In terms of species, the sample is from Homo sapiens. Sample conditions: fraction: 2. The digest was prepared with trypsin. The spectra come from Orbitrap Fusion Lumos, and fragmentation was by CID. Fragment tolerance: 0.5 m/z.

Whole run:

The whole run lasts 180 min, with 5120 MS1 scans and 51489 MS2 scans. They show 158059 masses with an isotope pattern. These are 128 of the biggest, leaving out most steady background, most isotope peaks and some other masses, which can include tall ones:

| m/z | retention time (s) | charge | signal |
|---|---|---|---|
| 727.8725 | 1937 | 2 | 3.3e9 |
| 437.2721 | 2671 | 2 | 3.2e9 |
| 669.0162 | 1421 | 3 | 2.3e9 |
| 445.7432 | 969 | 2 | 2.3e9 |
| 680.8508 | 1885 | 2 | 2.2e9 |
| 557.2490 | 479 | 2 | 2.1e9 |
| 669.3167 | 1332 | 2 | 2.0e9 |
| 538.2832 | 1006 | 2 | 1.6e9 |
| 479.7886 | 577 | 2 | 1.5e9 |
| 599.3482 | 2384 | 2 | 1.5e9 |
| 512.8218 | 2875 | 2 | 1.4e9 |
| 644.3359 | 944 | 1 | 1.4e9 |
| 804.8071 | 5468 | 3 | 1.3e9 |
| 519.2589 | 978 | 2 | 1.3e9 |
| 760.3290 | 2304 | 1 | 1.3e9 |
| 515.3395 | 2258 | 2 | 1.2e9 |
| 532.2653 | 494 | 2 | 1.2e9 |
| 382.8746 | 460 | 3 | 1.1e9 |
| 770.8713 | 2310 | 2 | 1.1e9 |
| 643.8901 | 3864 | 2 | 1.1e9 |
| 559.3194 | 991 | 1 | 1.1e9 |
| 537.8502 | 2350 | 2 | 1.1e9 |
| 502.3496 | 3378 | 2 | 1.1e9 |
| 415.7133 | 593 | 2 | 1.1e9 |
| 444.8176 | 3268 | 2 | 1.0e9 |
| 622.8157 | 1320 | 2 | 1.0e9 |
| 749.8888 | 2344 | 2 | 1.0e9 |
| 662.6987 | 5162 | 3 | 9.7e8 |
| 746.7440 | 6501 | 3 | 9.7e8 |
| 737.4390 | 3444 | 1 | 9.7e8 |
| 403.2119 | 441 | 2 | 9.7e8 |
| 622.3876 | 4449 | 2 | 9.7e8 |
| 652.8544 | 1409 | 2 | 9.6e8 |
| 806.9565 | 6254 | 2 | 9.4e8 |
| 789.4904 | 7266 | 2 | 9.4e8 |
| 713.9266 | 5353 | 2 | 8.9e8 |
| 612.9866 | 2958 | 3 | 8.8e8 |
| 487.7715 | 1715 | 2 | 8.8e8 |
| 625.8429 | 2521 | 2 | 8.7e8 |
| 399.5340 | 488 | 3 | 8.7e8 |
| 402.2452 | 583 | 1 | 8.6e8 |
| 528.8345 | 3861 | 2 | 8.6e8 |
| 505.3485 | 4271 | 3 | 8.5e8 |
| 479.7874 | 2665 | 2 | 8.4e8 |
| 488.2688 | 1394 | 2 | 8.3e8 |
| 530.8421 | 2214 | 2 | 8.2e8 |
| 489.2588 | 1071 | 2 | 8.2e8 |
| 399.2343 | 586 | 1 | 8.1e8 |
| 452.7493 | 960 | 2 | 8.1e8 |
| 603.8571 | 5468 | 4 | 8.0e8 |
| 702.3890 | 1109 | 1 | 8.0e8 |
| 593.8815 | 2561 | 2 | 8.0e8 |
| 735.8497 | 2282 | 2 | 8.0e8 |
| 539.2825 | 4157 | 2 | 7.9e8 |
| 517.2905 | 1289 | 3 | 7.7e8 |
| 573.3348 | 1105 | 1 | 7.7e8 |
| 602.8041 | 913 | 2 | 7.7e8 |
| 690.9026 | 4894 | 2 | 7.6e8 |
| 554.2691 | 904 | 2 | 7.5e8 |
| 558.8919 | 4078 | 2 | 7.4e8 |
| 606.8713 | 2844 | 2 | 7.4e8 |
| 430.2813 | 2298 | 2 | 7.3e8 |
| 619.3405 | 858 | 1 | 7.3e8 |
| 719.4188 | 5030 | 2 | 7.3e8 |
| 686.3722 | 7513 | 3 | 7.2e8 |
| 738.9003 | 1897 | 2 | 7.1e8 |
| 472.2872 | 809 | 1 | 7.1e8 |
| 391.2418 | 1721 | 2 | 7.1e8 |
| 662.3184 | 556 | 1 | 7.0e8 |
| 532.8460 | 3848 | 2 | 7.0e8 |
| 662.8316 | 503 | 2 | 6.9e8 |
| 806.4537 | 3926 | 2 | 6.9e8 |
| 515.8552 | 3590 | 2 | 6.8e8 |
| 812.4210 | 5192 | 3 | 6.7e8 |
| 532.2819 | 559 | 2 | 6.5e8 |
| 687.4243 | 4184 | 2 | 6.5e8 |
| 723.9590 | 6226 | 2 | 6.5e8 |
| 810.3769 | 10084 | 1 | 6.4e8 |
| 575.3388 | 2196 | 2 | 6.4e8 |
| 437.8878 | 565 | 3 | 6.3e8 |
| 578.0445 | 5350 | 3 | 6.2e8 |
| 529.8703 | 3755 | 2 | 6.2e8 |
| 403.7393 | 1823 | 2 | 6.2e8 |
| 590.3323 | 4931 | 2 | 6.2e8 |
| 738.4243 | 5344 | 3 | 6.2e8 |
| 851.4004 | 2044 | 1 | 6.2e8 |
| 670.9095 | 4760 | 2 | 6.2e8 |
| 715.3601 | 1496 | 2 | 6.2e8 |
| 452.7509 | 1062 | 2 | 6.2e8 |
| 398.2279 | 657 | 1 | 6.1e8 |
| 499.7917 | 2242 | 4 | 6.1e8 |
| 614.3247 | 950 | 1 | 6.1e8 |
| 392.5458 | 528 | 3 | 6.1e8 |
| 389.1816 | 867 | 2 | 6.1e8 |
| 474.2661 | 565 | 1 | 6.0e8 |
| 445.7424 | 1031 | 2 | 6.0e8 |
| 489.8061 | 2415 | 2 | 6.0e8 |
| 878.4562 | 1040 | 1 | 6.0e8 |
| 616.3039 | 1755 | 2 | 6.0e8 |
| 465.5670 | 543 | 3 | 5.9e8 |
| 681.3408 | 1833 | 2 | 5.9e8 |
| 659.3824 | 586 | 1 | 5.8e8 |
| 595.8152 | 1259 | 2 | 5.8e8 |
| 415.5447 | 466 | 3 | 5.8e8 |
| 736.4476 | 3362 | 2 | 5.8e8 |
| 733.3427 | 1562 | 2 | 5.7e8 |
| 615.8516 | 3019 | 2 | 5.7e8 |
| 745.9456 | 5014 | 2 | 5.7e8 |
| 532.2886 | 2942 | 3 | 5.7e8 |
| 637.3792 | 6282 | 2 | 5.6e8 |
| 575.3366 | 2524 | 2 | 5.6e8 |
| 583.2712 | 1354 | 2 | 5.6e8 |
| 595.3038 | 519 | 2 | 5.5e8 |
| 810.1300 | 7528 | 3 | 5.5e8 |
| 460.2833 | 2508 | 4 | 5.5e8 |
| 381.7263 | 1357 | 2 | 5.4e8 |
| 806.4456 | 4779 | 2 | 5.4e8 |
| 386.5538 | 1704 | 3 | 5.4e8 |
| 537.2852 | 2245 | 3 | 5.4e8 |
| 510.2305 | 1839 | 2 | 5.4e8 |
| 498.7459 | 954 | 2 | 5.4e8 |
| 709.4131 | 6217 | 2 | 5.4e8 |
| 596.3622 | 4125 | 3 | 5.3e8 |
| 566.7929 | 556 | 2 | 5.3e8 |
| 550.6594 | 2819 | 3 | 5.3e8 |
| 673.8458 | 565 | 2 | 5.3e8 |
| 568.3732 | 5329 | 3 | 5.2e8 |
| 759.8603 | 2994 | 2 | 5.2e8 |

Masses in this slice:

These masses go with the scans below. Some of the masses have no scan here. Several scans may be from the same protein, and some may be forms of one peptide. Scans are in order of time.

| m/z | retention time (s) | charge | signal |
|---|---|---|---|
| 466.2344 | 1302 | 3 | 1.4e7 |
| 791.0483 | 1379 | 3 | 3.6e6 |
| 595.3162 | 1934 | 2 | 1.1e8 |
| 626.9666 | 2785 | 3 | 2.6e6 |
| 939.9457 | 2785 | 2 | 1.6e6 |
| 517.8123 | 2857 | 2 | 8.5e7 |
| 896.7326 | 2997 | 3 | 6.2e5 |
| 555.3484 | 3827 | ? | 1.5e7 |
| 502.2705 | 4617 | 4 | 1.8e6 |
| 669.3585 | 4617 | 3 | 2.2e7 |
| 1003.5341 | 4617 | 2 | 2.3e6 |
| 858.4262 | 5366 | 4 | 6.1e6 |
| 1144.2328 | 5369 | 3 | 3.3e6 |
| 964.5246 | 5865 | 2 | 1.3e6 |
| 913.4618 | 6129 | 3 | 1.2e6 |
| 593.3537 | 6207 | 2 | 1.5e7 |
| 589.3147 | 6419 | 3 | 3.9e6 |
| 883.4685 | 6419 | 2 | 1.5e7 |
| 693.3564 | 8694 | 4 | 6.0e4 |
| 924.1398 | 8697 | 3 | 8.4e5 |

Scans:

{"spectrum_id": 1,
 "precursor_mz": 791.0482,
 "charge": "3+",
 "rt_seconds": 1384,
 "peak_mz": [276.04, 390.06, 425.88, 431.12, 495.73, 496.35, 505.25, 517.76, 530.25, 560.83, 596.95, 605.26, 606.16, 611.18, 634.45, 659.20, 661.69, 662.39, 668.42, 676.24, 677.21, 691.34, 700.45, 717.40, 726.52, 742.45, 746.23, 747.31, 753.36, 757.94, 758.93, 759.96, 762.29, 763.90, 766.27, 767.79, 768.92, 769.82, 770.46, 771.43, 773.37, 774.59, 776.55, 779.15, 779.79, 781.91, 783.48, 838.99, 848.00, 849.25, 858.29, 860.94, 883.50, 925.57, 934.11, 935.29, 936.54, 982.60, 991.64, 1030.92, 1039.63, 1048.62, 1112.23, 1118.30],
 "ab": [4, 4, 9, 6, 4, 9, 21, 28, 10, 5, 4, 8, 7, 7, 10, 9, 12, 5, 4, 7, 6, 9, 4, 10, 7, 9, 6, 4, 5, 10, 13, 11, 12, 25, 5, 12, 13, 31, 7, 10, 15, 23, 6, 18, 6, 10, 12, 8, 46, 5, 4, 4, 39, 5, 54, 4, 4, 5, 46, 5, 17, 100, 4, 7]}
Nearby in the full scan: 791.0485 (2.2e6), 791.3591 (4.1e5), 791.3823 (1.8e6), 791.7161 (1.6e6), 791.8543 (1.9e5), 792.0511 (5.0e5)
ID: M(ox)QNDTAENETTEK(tmt)EEK(tmt)
How sure: 0.99
Marked peaks:
| m/z | ion |
|---|---|
| 276.04 | b_2 |
| 390.06 | b_3 |
| 496.35 | y_4^2 |
| 505.25 | b_4 or y_2 |
| 560.83 | y_5^2 |
| 634.45 | y_3 |
| 659.20 | b_6-H2O |
| 717.40 | y_8-H2O^2 |
| 726.52 | y_8^2 |
| 742.45 | y_15^3 |
| 774.59 | y_9-H2O^2 |
| 783.48 | y_9^2 |
| 848.00 | y_10^2 |
| 883.50 | y_11^2 |
| 934.11 | b_14^2 or y_12^2 |
| 991.64 | y_4 |
| 1039.63 | y_14-H2O^2 |
| 1048.62 | y_14^2 |

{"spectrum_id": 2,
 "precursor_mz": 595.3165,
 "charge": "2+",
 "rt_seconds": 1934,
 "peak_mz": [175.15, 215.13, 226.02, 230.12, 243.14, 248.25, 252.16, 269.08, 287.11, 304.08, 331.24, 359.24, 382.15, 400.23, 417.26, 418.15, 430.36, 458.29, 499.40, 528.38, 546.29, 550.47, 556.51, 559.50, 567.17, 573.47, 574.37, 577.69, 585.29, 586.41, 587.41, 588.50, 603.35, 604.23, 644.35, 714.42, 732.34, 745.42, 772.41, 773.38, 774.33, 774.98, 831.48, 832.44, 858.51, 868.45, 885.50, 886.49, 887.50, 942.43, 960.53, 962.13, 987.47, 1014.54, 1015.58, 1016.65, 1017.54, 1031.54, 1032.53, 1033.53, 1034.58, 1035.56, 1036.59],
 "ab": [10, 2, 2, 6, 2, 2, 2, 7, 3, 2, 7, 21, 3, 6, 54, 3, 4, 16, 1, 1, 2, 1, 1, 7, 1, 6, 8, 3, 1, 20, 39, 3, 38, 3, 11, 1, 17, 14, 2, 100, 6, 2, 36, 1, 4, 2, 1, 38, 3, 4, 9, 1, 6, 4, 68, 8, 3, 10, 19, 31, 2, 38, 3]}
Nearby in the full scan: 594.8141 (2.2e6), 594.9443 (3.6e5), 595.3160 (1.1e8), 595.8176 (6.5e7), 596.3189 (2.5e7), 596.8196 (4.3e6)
ID: (tmt)-EVEGELER
How sure: 0.99
Marked peaks:
| m/z | ion |
|---|---|
| 175.15 | y_1 |
| 287.11 | y_2-NH3 |
| 304.08 | y_2 |
| 331.24 | a_1 |
| 359.24 | b_1 |
| 400.23 | y_3-NH3 |
| 417.26 | y_3 |
| 418.15 | y_3 iso1 |
| 430.36 | a_2 |
| 458.29 | b_2 |
| 546.29 | y_4 |
| 559.50 | a_3 |
| 586.41 | prec-H2O^2 |
| 587.41 | b_3 |
| 588.50 | b_3 iso1 |
| 603.35 | y_5 |
| 604.23 | y_5 iso1 |
| 644.35 | b_4 |
| 732.34 | y_6 |
| 745.42 | a_5 |
| 773.38 | b_5 |
| 774.33 | b_5 iso1 |
| 831.48 | y_7 |
| 832.44 | y_7 iso1 |
| 858.51 | a_6 |
| 868.45 | b_6-H2O |
| 886.49 | b_6 |
| 887.50 | b_6 iso1 |
| 987.47 | a_7 |
| 1015.58 | b_7 |
| 1016.65 | b_7 iso1 |

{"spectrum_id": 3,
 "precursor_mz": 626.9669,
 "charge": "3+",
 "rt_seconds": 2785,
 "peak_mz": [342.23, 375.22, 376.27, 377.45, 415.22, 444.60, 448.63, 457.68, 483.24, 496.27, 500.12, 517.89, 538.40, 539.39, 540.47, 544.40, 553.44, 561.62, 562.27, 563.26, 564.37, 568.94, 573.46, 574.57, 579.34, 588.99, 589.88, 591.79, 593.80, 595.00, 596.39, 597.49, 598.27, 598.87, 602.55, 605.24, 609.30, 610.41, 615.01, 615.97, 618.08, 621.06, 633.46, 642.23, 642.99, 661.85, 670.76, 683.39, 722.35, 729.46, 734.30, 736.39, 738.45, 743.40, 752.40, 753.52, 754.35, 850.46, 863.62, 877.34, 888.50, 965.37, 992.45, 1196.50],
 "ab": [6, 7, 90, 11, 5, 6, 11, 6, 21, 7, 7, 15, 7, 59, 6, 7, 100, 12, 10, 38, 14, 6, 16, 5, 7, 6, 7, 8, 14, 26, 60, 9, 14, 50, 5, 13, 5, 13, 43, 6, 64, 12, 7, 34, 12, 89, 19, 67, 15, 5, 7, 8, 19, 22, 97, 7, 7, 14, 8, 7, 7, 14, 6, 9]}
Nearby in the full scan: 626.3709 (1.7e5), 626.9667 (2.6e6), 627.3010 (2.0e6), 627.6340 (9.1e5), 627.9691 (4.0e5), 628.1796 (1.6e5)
ID: (tmt)-GQFC(cam)QDC(cam)ASGYK(tmt)
How sure: 0.99
Marked peaks:
| m/z | ion |
|---|---|
| 342.23 | y_4^2 |
| 376.27 | y_1 |
| 377.45 | y_1 iso1 |
| 415.22 | b_2 |
| 457.68 | y_6^2 |
| 483.24 | b_6^2 |
| 539.39 | y_2 |
| 540.47 | y_2 iso1 |
| 544.40 | b_3-H2O |
| 562.27 | b_3 |
| 563.26 | b_7^2 |
| 589.88 | b_8-H2O^2 |
| 596.39 | y_3 |
| 597.49 | y_3 iso1 |
| 598.87 | b_8^2 |
| 621.06 | prec-H2O^3 |
| 633.46 | b_9-H2O^2 |
| 642.23 | b_9^2 |
| 661.85 | b_10-H2O^2 |
| 670.76 | b_10^2 |
| 683.39 | y_4 |
| 722.35 | b_4 |
| 736.39 | y_5-H2O |
| 743.40 | b_11-H2O^2 |
| 752.40 | b_11^2 |
| 754.35 | y_5 |
| 850.46 | b_5 |
| 965.37 | b_6 |
| 1196.50 | b_8 |

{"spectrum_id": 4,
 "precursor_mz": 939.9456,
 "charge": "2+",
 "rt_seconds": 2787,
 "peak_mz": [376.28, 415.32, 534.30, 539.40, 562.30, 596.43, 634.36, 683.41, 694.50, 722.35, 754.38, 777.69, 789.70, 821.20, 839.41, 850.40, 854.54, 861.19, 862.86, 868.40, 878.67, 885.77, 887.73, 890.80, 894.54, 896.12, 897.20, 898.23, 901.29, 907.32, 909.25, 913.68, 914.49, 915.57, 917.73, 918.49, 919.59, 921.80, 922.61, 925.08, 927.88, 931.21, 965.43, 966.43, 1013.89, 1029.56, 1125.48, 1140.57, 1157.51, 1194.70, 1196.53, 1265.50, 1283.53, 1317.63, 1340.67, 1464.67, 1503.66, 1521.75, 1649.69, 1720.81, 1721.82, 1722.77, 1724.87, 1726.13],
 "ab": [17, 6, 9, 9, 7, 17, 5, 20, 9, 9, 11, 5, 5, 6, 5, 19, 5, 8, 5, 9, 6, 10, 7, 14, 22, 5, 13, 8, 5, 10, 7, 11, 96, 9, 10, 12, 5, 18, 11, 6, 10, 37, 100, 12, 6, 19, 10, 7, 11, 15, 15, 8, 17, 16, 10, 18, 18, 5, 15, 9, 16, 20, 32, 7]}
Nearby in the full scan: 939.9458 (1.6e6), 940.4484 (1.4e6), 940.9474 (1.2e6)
The same neutral mass as scan 3, at another charge and at about the same time. Shared peaks include that scan's b_5, b_6, b_8, y_1, y_2, y_3, y_4 and y_5.
ID: (tmt)-GQFC(cam)QDC(cam)ASGYK(tmt)
How sure: 0.99
Marked peaks:
| m/z | ion |
|---|---|
| 376.28 | y_1 |
| 415.32 | b_2 |
| 534.30 | a_3 |
| 539.40 | y_2 |
| 562.30 | b_3 |
| 596.43 | y_3 |
| 683.41 | y_4 |
| 722.35 | b_4 |
| 754.38 | y_5 |
| 850.40 | b_5 |
| 914.49 | y_6 |
| 915.57 | y_6 iso1 |
| 931.21 | prec-H2O^2 |
| 965.43 | b_6 |
| 966.43 | b_6 iso1 |
| 1029.56 | y_7 |
| 1125.48 | b_7 |
| 1140.57 | y_8-NH3 |
| 1157.51 | y_8 |
| 1196.53 | b_8 |
| 1265.50 | b_9-H2O |
| 1283.53 | b_9 |
| 1317.63 | y_9 |
| 1340.67 | b_10 |
| 1464.67 | y_10 |
| 1503.66 | b_11 |

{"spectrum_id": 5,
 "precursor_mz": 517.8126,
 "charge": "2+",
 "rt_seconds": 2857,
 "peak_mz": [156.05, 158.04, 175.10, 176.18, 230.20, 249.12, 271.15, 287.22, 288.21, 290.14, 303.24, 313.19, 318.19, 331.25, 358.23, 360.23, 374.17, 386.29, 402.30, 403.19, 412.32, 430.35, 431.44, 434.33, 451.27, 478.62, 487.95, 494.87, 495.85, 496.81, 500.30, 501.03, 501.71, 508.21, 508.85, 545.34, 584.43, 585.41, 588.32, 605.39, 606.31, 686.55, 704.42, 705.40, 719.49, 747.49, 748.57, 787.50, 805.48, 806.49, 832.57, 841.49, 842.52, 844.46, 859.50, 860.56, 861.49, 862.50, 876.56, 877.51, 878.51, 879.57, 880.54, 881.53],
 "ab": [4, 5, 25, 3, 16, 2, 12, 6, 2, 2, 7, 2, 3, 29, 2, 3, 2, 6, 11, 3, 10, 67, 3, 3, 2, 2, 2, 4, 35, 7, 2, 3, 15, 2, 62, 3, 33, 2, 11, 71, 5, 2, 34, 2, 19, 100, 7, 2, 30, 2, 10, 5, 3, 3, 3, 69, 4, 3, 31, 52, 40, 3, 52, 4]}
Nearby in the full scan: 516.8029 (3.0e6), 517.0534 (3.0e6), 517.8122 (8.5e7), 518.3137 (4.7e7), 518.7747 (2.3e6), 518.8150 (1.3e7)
ID: (tmt)-TVPGYLR
How sure: 0.99
Marked peaks:
| m/z | ion |
|---|---|
| 158.04 | y_1-NH3 |
| 175.10 | y_1 |
| 271.15 | y_2-NH3 |
| 288.21 | y_2 |
| 331.25 | b_1 |
| 402.30 | a_2 |
| 412.32 | b_2-H2O |
| 430.35 | b_2 |
| 431.44 | b_2 iso1 |
| 434.33 | y_3-NH3 |
| 451.27 | y_3 |
| 508.85 | prec-H2O^2 |
| 584.43 | b_4 |
| 585.41 | b_4 iso1 |
| 588.32 | y_5-NH3 |
| 605.39 | y_5 |
| 606.31 | y_5 iso1 |
| 704.42 | y_6 |
| 705.40 | y_6 iso1 |
| 719.49 | a_5 |
| 747.49 | b_5 |
| 748.57 | b_5 iso1 |
| 832.57 | a_6 |
| 860.56 | b_6 |
| 861.49 | b_6 iso1 |

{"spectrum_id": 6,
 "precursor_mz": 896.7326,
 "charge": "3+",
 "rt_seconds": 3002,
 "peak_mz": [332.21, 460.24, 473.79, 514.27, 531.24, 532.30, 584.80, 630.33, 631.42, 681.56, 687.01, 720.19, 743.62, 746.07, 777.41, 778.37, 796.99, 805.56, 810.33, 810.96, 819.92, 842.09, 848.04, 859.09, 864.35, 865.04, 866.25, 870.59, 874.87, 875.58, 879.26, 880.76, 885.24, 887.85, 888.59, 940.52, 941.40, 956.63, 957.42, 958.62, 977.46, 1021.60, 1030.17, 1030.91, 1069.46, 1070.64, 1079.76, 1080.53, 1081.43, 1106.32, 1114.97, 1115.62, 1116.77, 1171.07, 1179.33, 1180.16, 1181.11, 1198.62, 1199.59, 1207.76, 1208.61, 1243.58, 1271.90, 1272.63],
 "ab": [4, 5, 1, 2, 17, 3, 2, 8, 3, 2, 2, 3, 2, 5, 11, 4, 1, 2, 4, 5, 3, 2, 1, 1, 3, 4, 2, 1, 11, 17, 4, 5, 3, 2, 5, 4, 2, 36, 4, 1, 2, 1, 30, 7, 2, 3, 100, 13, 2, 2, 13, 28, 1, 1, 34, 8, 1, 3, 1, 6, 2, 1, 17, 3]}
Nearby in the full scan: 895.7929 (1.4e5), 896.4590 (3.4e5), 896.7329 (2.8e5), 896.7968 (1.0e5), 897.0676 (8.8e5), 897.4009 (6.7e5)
ID: (tmt)-SSQREEGDNEEEEYFVAQGQQ
How sure: 0.99
Marked peaks:
| m/z | ion |
|---|---|
| 332.21 | y_3 |
| 460.24 | y_4 |
| 531.24 | y_5 |
| 630.33 | y_6 |
| 631.42 | y_6 iso1 |
| 681.56 | b_10^2 |
| 746.07 | b_11^2 |
| 777.41 | y_7 |
| 778.37 | y_7 iso1 |
| 810.33 | b_12^2 |
| 874.87 | b_13^2 |
| 940.52 | y_8 |
| 941.40 | y_8 iso1 |
| 956.63 | b_14^2 |
| 1030.17 | b_15^2 |
| 1079.76 | b_16^2 |
| 1114.97 | b_17^2 |
| 1179.33 | b_18^2 |
| 1207.76 | b_19^2 |
| 1271.90 | b_20^2 |

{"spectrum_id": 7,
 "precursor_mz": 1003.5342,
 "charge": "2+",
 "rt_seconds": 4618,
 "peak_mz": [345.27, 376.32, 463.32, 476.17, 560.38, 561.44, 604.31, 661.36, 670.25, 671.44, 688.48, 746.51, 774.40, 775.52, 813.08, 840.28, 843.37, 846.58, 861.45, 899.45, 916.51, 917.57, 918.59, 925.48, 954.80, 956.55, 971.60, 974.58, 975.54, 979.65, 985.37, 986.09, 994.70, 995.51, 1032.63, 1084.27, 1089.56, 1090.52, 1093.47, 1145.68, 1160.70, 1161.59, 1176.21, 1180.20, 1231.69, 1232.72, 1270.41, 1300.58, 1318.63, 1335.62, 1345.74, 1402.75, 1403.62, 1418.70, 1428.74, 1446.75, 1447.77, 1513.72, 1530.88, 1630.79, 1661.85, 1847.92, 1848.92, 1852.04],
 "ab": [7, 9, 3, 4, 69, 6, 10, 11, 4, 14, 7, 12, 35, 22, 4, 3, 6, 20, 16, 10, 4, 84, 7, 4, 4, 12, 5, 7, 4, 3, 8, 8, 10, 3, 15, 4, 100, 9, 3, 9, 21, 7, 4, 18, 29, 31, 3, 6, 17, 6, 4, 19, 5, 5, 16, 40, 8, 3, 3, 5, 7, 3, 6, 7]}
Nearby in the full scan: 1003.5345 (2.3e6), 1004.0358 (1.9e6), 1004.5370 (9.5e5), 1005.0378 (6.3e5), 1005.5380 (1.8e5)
ID: (tmt)-DMQGLSLDAASQPSK(tmt)
How sure: 0.99
Marked peaks:
| m/z | ion |
|---|---|
| 345.27 | b_1 |
| 376.32 | y_1 |
| 463.32 | y_2 |
| 476.17 | b_2 |
| 560.38 | y_3 |
| 561.44 | y_3 iso1 |
| 604.31 | b_3 |
| 661.36 | b_4 |
| 671.44 | y_4-NH3 |
| 688.48 | y_4 |
| 746.51 | a_5 |
| 774.40 | b_5 |
| 775.52 | y_5 |
| 843.37 | b_6-H2O |
| 846.58 | y_6 |
| 861.45 | b_6 |
| 899.45 | y_7-H2O |
| 917.57 | y_7 |
| 918.59 | y_7 iso1 |
| 956.55 | b_7-H2O |
| 974.58 | b_7 |
| 975.54 | b_7 iso1 |
| 994.70 | prec-H2O^2 |
| 1032.63 | y_8 |
| 1089.56 | b_8 |
| 1090.52 | b_8 iso1 |
| 1145.68 | y_9 |
| 1160.70 | b_9 |
| 1161.59 | b_9 iso1 |
| 1231.69 | b_10 |
| 1232.72 | y_10 |
| 1300.58 | b_11-H2O |
| 1318.63 | b_11 |
| 1345.74 | y_11 |
| 1402.75 | y_12 |
| 1403.62 | y_12 iso1 |
| 1418.70 | a_12 |
| 1428.74 | b_12-H2O |
| 1446.75 | b_12 |
| 1447.77 | b_12 iso1 |
| 1530.88 | y_13 |
| 1630.79 | b_14 |
| 1661.85 | y_14 |

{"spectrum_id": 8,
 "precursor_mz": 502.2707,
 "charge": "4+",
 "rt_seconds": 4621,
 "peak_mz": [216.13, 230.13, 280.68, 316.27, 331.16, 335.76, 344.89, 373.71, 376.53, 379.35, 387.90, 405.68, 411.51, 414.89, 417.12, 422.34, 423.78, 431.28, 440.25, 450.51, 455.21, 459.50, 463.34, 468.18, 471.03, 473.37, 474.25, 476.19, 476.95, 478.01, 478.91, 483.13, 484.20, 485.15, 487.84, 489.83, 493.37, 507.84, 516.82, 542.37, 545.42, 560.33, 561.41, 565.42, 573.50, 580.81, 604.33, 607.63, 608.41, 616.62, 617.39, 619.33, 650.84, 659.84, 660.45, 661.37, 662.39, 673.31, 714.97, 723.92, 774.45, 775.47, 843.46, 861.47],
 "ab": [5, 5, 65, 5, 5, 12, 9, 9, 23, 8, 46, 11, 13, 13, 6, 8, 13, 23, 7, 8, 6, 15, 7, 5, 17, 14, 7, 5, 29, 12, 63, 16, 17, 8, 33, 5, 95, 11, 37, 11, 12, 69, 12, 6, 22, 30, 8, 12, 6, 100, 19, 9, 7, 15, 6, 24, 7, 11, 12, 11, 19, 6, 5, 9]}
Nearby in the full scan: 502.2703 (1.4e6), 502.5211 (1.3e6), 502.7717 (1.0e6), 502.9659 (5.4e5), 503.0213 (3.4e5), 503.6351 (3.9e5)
Same neutral mass as scan 7, in a different charge state and at about the same time. Recurring here: that scan's b_2, b_3, b_4, b_5, b_6, y_2 and y_3.
ID: (tmt)-DMQGLSLDAASQPSK(tmt)
How sure: 0.99
Marked peaks:
| m/z | ion |
|---|---|
| 280.68 | y_3^2 |
| 423.78 | y_6^2 |
| 459.50 | y_7^2 |
| 463.34 | y_2 |
| 476.19 | b_2 |
| 478.91 | b_7-H2O^2 |
| 487.84 | b_7^2 |
| 516.82 | y_8^2 |
| 542.37 | y_3-H2O |
| 545.42 | b_8^2 |
| 560.33 | y_3 |
| 561.41 | y_3 iso1 |
| 573.50 | y_9^2 |
| 580.81 | b_9^2 |
| 604.33 | b_3 |
| 616.62 | b_10^2 |
| 650.84 | b_11-H2O^2 |
| 659.84 | b_11^2 |
| 661.37 | b_4 |
| 662.39 | b_4 iso1 |
| 673.31 | y_11^2 |
| 714.97 | b_12-H2O^2 |
| 723.92 | b_12^2 |
| 774.45 | b_5 |
| 843.46 | b_6-H2O |
| 861.47 | b_6 |

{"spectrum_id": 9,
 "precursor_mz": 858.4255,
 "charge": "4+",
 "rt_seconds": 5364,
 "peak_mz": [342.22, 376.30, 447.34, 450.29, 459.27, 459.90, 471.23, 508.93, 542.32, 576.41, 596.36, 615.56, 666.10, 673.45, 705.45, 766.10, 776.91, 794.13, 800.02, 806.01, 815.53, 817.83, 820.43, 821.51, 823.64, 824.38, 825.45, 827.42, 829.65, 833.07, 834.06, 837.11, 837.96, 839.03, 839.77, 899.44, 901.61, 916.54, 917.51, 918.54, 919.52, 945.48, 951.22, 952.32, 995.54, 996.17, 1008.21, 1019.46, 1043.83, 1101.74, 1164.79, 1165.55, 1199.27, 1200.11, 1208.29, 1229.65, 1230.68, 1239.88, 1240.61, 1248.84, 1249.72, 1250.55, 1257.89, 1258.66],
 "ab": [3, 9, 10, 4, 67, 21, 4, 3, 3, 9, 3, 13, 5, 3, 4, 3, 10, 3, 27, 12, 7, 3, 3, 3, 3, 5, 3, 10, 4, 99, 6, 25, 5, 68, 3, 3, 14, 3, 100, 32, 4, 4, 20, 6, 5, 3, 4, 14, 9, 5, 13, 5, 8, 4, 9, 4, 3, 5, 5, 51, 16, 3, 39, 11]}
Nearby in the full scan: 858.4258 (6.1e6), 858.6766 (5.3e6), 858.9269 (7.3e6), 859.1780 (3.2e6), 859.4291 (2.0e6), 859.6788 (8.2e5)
ID: (tmt)-QEEESLGQVTDQVEVNAQNSVPDEEAK(tmt)
How sure: 0.90
Marked peaks:
| m/z | ion |
|---|---|
| 376.30 | y_1 |
| 447.34 | y_2 |
| 459.27 | a_2 |
| 508.93 | y_7^2 |
| 576.41 | y_3 |
| 615.56 | b_9^2 |
| 673.45 | y_10^2 |
| 705.45 | y_4 |
| 766.10 | y_12^2 |
| 820.43 | y_5 |
| 837.11 | b_13^2 |
| 899.44 | y_6-H2O |
| 901.61 | b_14^2 |
| 917.51 | y_6 |
| 918.54 | y_6 iso1 |
| 945.48 | b_6 |
| 951.22 | b_15^2 |
| 1008.21 | b_16^2 |
| 1043.83 | b_17^2 |
| 1101.74 | y_18^2 |
| 1164.79 | b_19^2 |
| 1199.27 | b_20-H2O^2 |
| 1208.29 | b_20^2 |
| 1229.65 | b_9 |
| 1230.68 | b_9 iso1 |
| 1248.84 | b_21-H2O^2 |
| 1257.89 | b_21^2 |

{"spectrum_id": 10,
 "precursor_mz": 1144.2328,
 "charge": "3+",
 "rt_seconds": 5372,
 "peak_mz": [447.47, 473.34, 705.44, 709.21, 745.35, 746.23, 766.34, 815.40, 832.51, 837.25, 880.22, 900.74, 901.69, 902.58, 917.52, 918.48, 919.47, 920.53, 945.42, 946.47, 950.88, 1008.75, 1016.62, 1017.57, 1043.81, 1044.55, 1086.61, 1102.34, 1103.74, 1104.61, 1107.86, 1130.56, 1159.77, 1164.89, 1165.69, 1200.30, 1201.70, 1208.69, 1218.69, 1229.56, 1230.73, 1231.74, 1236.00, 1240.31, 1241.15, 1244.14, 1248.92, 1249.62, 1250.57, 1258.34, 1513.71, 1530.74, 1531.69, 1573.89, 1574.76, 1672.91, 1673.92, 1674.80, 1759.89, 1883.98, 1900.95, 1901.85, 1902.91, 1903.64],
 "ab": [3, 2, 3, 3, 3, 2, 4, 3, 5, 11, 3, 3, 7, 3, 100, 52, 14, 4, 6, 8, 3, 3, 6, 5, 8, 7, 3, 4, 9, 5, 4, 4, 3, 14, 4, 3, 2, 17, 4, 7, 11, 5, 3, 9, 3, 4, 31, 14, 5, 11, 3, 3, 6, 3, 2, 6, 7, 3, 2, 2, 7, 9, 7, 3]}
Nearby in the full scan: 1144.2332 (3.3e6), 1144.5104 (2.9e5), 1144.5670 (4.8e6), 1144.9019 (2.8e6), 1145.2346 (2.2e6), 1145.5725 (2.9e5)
The same neutral mass as scan 9, in a different charge state and at about the same time. Shared peaks include scan 9's b_9, b_13^2, b_14^2, b_17^2, b_19^2, y_2, y_4 and y_6.
ID: (tmt)-QEEESLGQVTDQVEVNAQNSVPDEEAK(tmt)
How sure: 0.99
Marked peaks:
| m/z | ion |
|---|---|
| 447.47 | y_2 |
| 705.44 | y_4 |
| 745.35 | b_4 |
| 832.51 | b_5 |
| 837.25 | b_13^2 |
| 880.22 | y_14^2 |
| 901.69 | b_14^2 |
| 917.52 | y_6 |
| 918.48 | y_6 iso1 |
| 945.42 | b_6 |
| 1016.62 | y_7 |
| 1043.81 | b_17^2 |
| 1086.61 | y_8-NH3 |
| 1103.74 | y_8 |
| 1104.61 | y_8 iso1 |
| 1130.56 | b_8 |
| 1164.89 | b_19^2 |
| 1201.70 | a_9 |
| 1229.56 | b_9 |
| 1248.92 | b_21-H2O^2 |
| 1530.74 | y_12 |
| 1573.89 | b_12 |
| 1574.76 | b_12 iso1 |
| 1672.91 | b_13 |
| 1673.92 | b_13 iso1 |
| 1883.98 | b_15-NH3 |
| 1900.95 | b_15 |
| 1901.85 | b_15 iso1 |

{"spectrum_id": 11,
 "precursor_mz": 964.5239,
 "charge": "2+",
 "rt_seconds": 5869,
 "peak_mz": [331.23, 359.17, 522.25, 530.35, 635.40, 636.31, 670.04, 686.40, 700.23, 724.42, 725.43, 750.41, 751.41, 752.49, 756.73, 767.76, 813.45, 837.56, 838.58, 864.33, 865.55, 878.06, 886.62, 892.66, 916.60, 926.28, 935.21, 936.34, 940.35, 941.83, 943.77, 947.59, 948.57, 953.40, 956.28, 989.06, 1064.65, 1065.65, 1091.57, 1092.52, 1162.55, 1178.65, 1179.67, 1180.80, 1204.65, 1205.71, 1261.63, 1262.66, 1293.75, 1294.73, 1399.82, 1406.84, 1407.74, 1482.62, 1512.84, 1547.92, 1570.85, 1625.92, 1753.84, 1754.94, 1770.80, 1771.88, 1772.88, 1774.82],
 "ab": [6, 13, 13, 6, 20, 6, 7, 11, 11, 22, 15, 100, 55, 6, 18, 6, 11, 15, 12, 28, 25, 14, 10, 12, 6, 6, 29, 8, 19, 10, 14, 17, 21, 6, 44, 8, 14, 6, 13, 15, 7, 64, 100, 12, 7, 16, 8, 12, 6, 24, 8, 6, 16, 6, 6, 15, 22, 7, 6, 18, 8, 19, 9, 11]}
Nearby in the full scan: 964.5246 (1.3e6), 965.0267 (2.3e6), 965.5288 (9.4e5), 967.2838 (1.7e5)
ID: (tmt)-EYLDNVQLGHILER
How sure: 0.99
Marked peaks:
| m/z | ion |
|---|---|
| 331.23 | a_1 |
| 359.17 | b_1 |
| 522.25 | b_2 |
| 530.35 | y_4 |
| 635.40 | b_3 |
| 636.31 | b_3 iso1 |
| 724.42 | y_6 |
| 750.41 | b_4 |
| 751.41 | b_4 iso1 |
| 837.56 | y_7 |
| 864.33 | b_5 |
| 947.59 | y_8-H2O |
| 948.57 | y_8-NH3 |
| 1064.65 | y_9 |
| 1065.65 | y_9 iso1 |
| 1091.57 | b_7 |
| 1178.65 | y_10 |
| 1204.65 | b_8 |
| 1261.63 | b_9 |
| 1293.75 | y_11 |
| 1406.84 | y_12 |
| 1753.84 | b_13 |

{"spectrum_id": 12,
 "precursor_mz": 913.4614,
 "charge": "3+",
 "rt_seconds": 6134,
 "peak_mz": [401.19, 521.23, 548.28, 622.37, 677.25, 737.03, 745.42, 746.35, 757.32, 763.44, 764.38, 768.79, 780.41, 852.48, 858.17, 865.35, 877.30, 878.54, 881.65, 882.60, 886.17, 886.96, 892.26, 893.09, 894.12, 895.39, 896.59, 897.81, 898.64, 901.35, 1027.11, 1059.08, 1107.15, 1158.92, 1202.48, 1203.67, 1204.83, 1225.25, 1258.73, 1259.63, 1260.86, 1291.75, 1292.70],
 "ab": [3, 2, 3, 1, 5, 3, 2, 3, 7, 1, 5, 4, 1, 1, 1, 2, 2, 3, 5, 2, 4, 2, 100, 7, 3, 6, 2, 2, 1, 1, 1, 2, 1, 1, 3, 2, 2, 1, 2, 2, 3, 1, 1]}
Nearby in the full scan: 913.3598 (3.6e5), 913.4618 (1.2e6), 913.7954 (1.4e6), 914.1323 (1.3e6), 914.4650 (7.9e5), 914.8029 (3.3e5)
ID: (tmt)-TMC(cam)PLLSM(ox)K(tmt)PGEYSYFSPR
How sure: 0.90
Marked peaks:
| m/z | ion |
|---|---|
| 768.79 | b_9^2 |
| 897.81 | y_13^2 |
| 1059.08 | y_16^2 |
| 1202.48 | y_10 |
| 1203.67 | y_10 iso1 |
| 1204.83 | y_18^2 |

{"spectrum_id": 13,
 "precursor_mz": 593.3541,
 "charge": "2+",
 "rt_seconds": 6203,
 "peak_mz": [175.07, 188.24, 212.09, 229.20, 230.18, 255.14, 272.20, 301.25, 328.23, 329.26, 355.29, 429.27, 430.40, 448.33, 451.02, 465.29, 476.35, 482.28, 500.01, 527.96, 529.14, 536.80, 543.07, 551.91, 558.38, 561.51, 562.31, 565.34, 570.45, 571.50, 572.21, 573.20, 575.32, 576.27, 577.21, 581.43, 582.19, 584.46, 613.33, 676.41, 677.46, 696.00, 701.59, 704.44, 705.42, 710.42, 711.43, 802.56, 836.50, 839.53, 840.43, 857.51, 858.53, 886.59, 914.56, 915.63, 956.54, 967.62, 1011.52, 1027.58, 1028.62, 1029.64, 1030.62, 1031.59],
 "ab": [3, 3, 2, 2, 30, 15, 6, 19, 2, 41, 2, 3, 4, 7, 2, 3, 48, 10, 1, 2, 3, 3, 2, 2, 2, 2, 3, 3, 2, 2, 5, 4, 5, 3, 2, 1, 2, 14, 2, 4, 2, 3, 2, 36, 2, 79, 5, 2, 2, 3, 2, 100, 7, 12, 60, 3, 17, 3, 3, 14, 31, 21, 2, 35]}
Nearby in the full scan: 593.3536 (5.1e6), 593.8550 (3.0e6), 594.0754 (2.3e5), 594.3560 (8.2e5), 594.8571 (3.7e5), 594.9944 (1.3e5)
ID: (tmt)-VFPMPLPR
How sure: 0.99
Marked peaks:
| m/z | ion |
|---|---|
| 175.07 | y_1 |
| 255.14 | y_2-NH3 |
| 272.20 | y_2 |
| 301.25 | a_1 |
| 329.26 | b_1 |
| 429.27 | y_7^2 |
| 448.33 | a_2 |
| 465.29 | y_4-NH3 |
| 476.35 | b_2 |
| 482.28 | y_4 |
| 584.46 | prec-H2O^2 |
| 676.41 | a_4 |
| 704.44 | b_4 |
| 705.42 | b_4 iso1 |
| 710.42 | y_6 |
| 711.43 | y_6 iso1 |
| 839.53 | y_7-H2O |
| 857.51 | y_7 |
| 858.53 | y_7 iso1 |
| 886.59 | a_6 |
| 914.56 | b_6 |
| 915.63 | b_6 iso1 |
| 1011.52 | b_7 |

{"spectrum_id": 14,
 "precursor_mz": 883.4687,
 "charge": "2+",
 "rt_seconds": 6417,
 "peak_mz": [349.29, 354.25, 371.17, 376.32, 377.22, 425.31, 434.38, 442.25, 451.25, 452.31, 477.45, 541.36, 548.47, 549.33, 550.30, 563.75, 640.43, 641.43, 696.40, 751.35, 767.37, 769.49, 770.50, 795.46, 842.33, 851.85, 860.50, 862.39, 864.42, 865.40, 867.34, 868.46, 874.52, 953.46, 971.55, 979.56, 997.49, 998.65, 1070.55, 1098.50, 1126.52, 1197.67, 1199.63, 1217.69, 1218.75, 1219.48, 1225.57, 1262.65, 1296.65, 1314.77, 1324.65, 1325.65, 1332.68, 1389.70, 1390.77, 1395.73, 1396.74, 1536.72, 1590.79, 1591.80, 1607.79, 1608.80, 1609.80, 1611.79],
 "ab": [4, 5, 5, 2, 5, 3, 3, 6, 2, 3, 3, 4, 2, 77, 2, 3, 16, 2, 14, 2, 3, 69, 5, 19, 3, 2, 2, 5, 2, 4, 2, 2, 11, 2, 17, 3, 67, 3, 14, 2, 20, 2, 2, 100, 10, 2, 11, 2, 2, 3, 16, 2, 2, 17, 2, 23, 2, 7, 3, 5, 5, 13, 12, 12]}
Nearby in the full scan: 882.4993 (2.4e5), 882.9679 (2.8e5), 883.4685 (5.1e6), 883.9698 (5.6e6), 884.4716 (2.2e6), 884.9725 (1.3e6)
ID: (tmt)-FGDFVSDEVVAPVR
How sure: 0.99
Marked peaks:
| m/z | ion |
|---|---|
| 349.29 | a_1 |
| 354.25 | y_3-NH3 |
| 371.17 | y_3 |
| 377.22 | b_1 |
| 425.31 | y_4-NH3 |
| 434.38 | b_2 |
| 442.25 | y_4 |
| 541.36 | y_5 |
| 549.33 | b_3 |
| 550.30 | b_3 iso1 |
| 640.43 | y_6 |
| 641.43 | y_6 iso1 |
| 696.40 | b_4 |
| 767.37 | a_5 |
| 769.49 | y_7 |
| 770.50 | y_7 iso1 |
| 795.46 | b_5 |
| 864.42 | b_6-H2O |
| 865.40 | b_6-NH3 |
| 874.52 | prec-H2O^2 |
| 971.55 | y_9 |
| 979.56 | b_7-H2O |
| 997.49 | b_7 |
| 998.65 | b_7 iso1 |
| 1070.55 | y_10 |
| 1126.52 | b_8 |
| 1199.63 | y_11-H2O |
| 1217.69 | y_11 |
| 1218.75 | y_11 iso1 |
| 1225.57 | b_9 |
| 1314.77 | y_12-H2O |
| 1324.65 | b_10 |
| 1325.65 | b_10 iso1 |
| 1332.68 | y_12 |
| 1389.70 | y_13 |
| 1390.77 | y_13 iso1 |
| 1395.73 | b_11 |
| 1396.74 | b_11 iso1 |
| 1591.80 | b_13 |

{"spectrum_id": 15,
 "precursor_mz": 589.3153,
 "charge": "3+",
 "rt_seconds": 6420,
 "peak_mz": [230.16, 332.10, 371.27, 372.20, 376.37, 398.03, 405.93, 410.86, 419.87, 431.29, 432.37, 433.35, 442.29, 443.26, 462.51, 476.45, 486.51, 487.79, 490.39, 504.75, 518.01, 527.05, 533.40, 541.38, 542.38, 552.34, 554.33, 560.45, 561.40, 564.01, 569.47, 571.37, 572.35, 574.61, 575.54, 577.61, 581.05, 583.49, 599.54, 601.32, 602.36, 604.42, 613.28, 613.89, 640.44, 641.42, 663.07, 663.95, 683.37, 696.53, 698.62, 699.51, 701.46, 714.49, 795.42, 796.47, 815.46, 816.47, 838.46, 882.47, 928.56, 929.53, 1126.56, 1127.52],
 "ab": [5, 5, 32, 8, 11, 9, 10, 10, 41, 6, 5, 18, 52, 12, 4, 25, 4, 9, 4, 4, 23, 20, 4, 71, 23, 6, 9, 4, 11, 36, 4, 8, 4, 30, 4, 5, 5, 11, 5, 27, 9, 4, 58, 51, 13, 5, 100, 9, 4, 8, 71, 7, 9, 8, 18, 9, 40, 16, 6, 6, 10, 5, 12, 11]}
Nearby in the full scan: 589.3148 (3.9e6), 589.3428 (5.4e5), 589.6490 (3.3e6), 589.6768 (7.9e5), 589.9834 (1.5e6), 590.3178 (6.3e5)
The same neutral mass as scan 14, at another charge and at about the same time. The peaks in common include scan 14's b_5, b_8, y_3, y_4, y_5 and y_6.
ID: (tmt)-FGDFVSDEVVAPVR
How sure: 0.99
Marked peaks:
| m/z | ion |
|---|---|
| 371.27 | y_3 |
| 372.20 | y_3 iso1 |
| 376.37 | y_7-H2O^2 |
| 442.29 | y_4 |
| 443.26 | y_4 iso1 |
| 486.51 | y_9^2 |
| 490.39 | b_7-H2O^2 |
| 527.05 | y_10-H2O^2 |
| 541.38 | y_5 |
| 542.38 | y_5 iso1 |
| 564.01 | b_8^2 |
| 583.49 | prec-H2O^3 |
| 604.42 | b_9-H2O^2 |
| 613.28 | b_9^2 |
| 640.44 | y_6 |
| 641.42 | y_6 iso1 |
| 663.07 | b_10^2 |
| 698.62 | b_11^2 |
| 795.42 | b_5 |
| 882.47 | b_6 |
| 1126.56 | b_8 |
| 1127.52 | b_8 iso1 |

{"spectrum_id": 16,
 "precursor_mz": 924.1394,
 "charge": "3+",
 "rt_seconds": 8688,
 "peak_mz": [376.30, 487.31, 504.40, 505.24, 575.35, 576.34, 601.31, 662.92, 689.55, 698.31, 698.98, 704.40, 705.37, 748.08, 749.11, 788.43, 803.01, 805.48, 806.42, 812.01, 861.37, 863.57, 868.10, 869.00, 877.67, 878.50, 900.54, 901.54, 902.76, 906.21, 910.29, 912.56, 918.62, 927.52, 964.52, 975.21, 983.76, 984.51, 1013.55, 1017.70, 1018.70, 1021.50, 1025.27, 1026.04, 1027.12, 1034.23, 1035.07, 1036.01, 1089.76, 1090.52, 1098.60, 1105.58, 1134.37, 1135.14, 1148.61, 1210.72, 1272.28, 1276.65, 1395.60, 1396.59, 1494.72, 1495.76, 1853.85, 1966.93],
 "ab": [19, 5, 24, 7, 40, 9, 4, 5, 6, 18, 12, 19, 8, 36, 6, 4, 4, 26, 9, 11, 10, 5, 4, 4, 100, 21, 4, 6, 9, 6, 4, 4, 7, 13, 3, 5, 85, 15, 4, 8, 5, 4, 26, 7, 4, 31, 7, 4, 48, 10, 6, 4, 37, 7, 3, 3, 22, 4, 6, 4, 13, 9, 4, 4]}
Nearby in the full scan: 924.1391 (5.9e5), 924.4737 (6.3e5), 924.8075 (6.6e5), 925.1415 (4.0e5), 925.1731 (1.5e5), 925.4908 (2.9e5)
ID: (tmt)-ELEFDTNMDAVQMVITEAQK(tmt)
How sure: 0.99
Marked peaks:
| m/z | ion |
|---|---|
| 376.30 | y_1 |
| 487.31 | y_2-NH3 |
| 504.40 | y_2 |
| 505.24 | y_2 iso1 |
| 575.35 | y_3 |
| 576.34 | y_3 iso1 |
| 601.31 | b_3 |
| 689.55 | b_10-H2O^2 |
| 698.31 | b_10^2 |
| 704.40 | y_4 |
| 705.37 | y_4 iso1 |
| 748.08 | b_11^2 |
| 788.43 | y_5-NH3 |
| 803.01 | b_12-H2O^2 |
| 805.48 | y_5 |
| 806.42 | y_5 iso1 |
| 812.01 | b_12^2 |
| 863.57 | b_5 |
| 877.67 | b_13^2 |
| 900.54 | y_6-H2O |
| 901.54 | y_6-NH3 |
| 918.62 | y_6 |
| 964.52 | b_6 |
| 983.76 | b_15^2 |
| 1017.70 | y_7 |
| 1018.70 | y_7 iso1 |
| 1025.27 | b_16-H2O^2 |
| 1034.23 | b_16^2 |
| 1089.76 | b_17-H2O^2 |
| 1098.60 | b_17^2 |
| 1134.37 | b_18^2 |
| 1148.61 | y_8 |
| 1276.65 | y_9 |
| 1395.60 | b_10 |
| 1396.59 | b_10 iso1 |
| 1494.72 | b_11 |
| 1495.76 | b_11 iso1 |

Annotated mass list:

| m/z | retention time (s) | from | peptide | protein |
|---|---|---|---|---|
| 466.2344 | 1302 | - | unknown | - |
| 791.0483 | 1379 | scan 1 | M(ox)QNDTAENETTEK(tmt)EEK(tmt) | CALD1 |
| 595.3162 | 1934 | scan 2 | (tmt)-EVEGELER | LAMC2 |
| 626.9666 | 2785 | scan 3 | (tmt)-GQFC(cam)QDC(cam)ASGYK(tmt) | LAMC2 |
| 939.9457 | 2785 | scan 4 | (tmt)-GQFC(cam)QDC(cam)ASGYK(tmt) | LAMC2 |
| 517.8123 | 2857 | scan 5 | (tmt)-TVPGYLR | MVB12A |
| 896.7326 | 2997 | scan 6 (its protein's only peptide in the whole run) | (tmt)-SSQREEGDNEEEEYFVAQGQQ | SLC35C2 (rests on one peptide) |
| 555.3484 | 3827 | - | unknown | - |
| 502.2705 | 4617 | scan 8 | (tmt)-DMQGLSLDAASQPSK(tmt) | MVB12A |
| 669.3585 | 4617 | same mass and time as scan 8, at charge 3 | (tmt)-DMQGLSLDAASQPSK(tmt) | MVB12A |
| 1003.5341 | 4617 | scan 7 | (tmt)-DMQGLSLDAASQPSK(tmt) | MVB12A |
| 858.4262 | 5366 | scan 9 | (tmt)-QEEESLGQVTDQVEVNAQNSVPDEEAK(tmt) | CALD1 |
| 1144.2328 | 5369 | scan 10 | (tmt)-QEEESLGQVTDQVEVNAQNSVPDEEAK(tmt) | CALD1 |
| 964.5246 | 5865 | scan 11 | (tmt)-EYLDNVQLGHILER | ABCD3 |
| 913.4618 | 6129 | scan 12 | (tmt)-TMC(cam)PLLSM(ox)K(tmt)PGEYSYFSPR | NCAPH |
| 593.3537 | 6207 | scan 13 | (tmt)-VFPMPLPR | NCAPH |
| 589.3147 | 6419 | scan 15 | (tmt)-FGDFVSDEVVAPVR | BTAF1 |
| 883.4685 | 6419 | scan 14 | (tmt)-FGDFVSDEVVAPVR | BTAF1 |
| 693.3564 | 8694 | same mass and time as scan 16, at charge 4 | (tmt)-ELEFDTNMDAVQMVITEAQK(tmt) | LAMC2 |
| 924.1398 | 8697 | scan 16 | (tmt)-ELEFDTNMDAVQMVITEAQK(tmt) | LAMC2 |

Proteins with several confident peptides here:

- Scans 1, 9 and 10: 2 peptides of Caldesmon (CALD1, Q05682). These scans cover residues 54-80 and 137-152 of its 793 residues.
- Scans 2, 3, 4 and 16: 3 peptides of Laminin subunit gamma-2 (LAMC2, Q13753). These scans cover residues 390-401, 1055-1062 and 1064-1083 of its 1193 residues.
- Scans 5, 7 and 8: 2 peptides of Multivesicular body subunit 12A (MVB12A, Q96EY5). These scans cover residues 130-136 and 165-179 of its 273 residues.
- Scans 12 and 13: 2 peptides of Condensin complex subunit 2 (NCAPH, Q15003). These scans cover residues 33-40 and 416-434 of its 741 residues.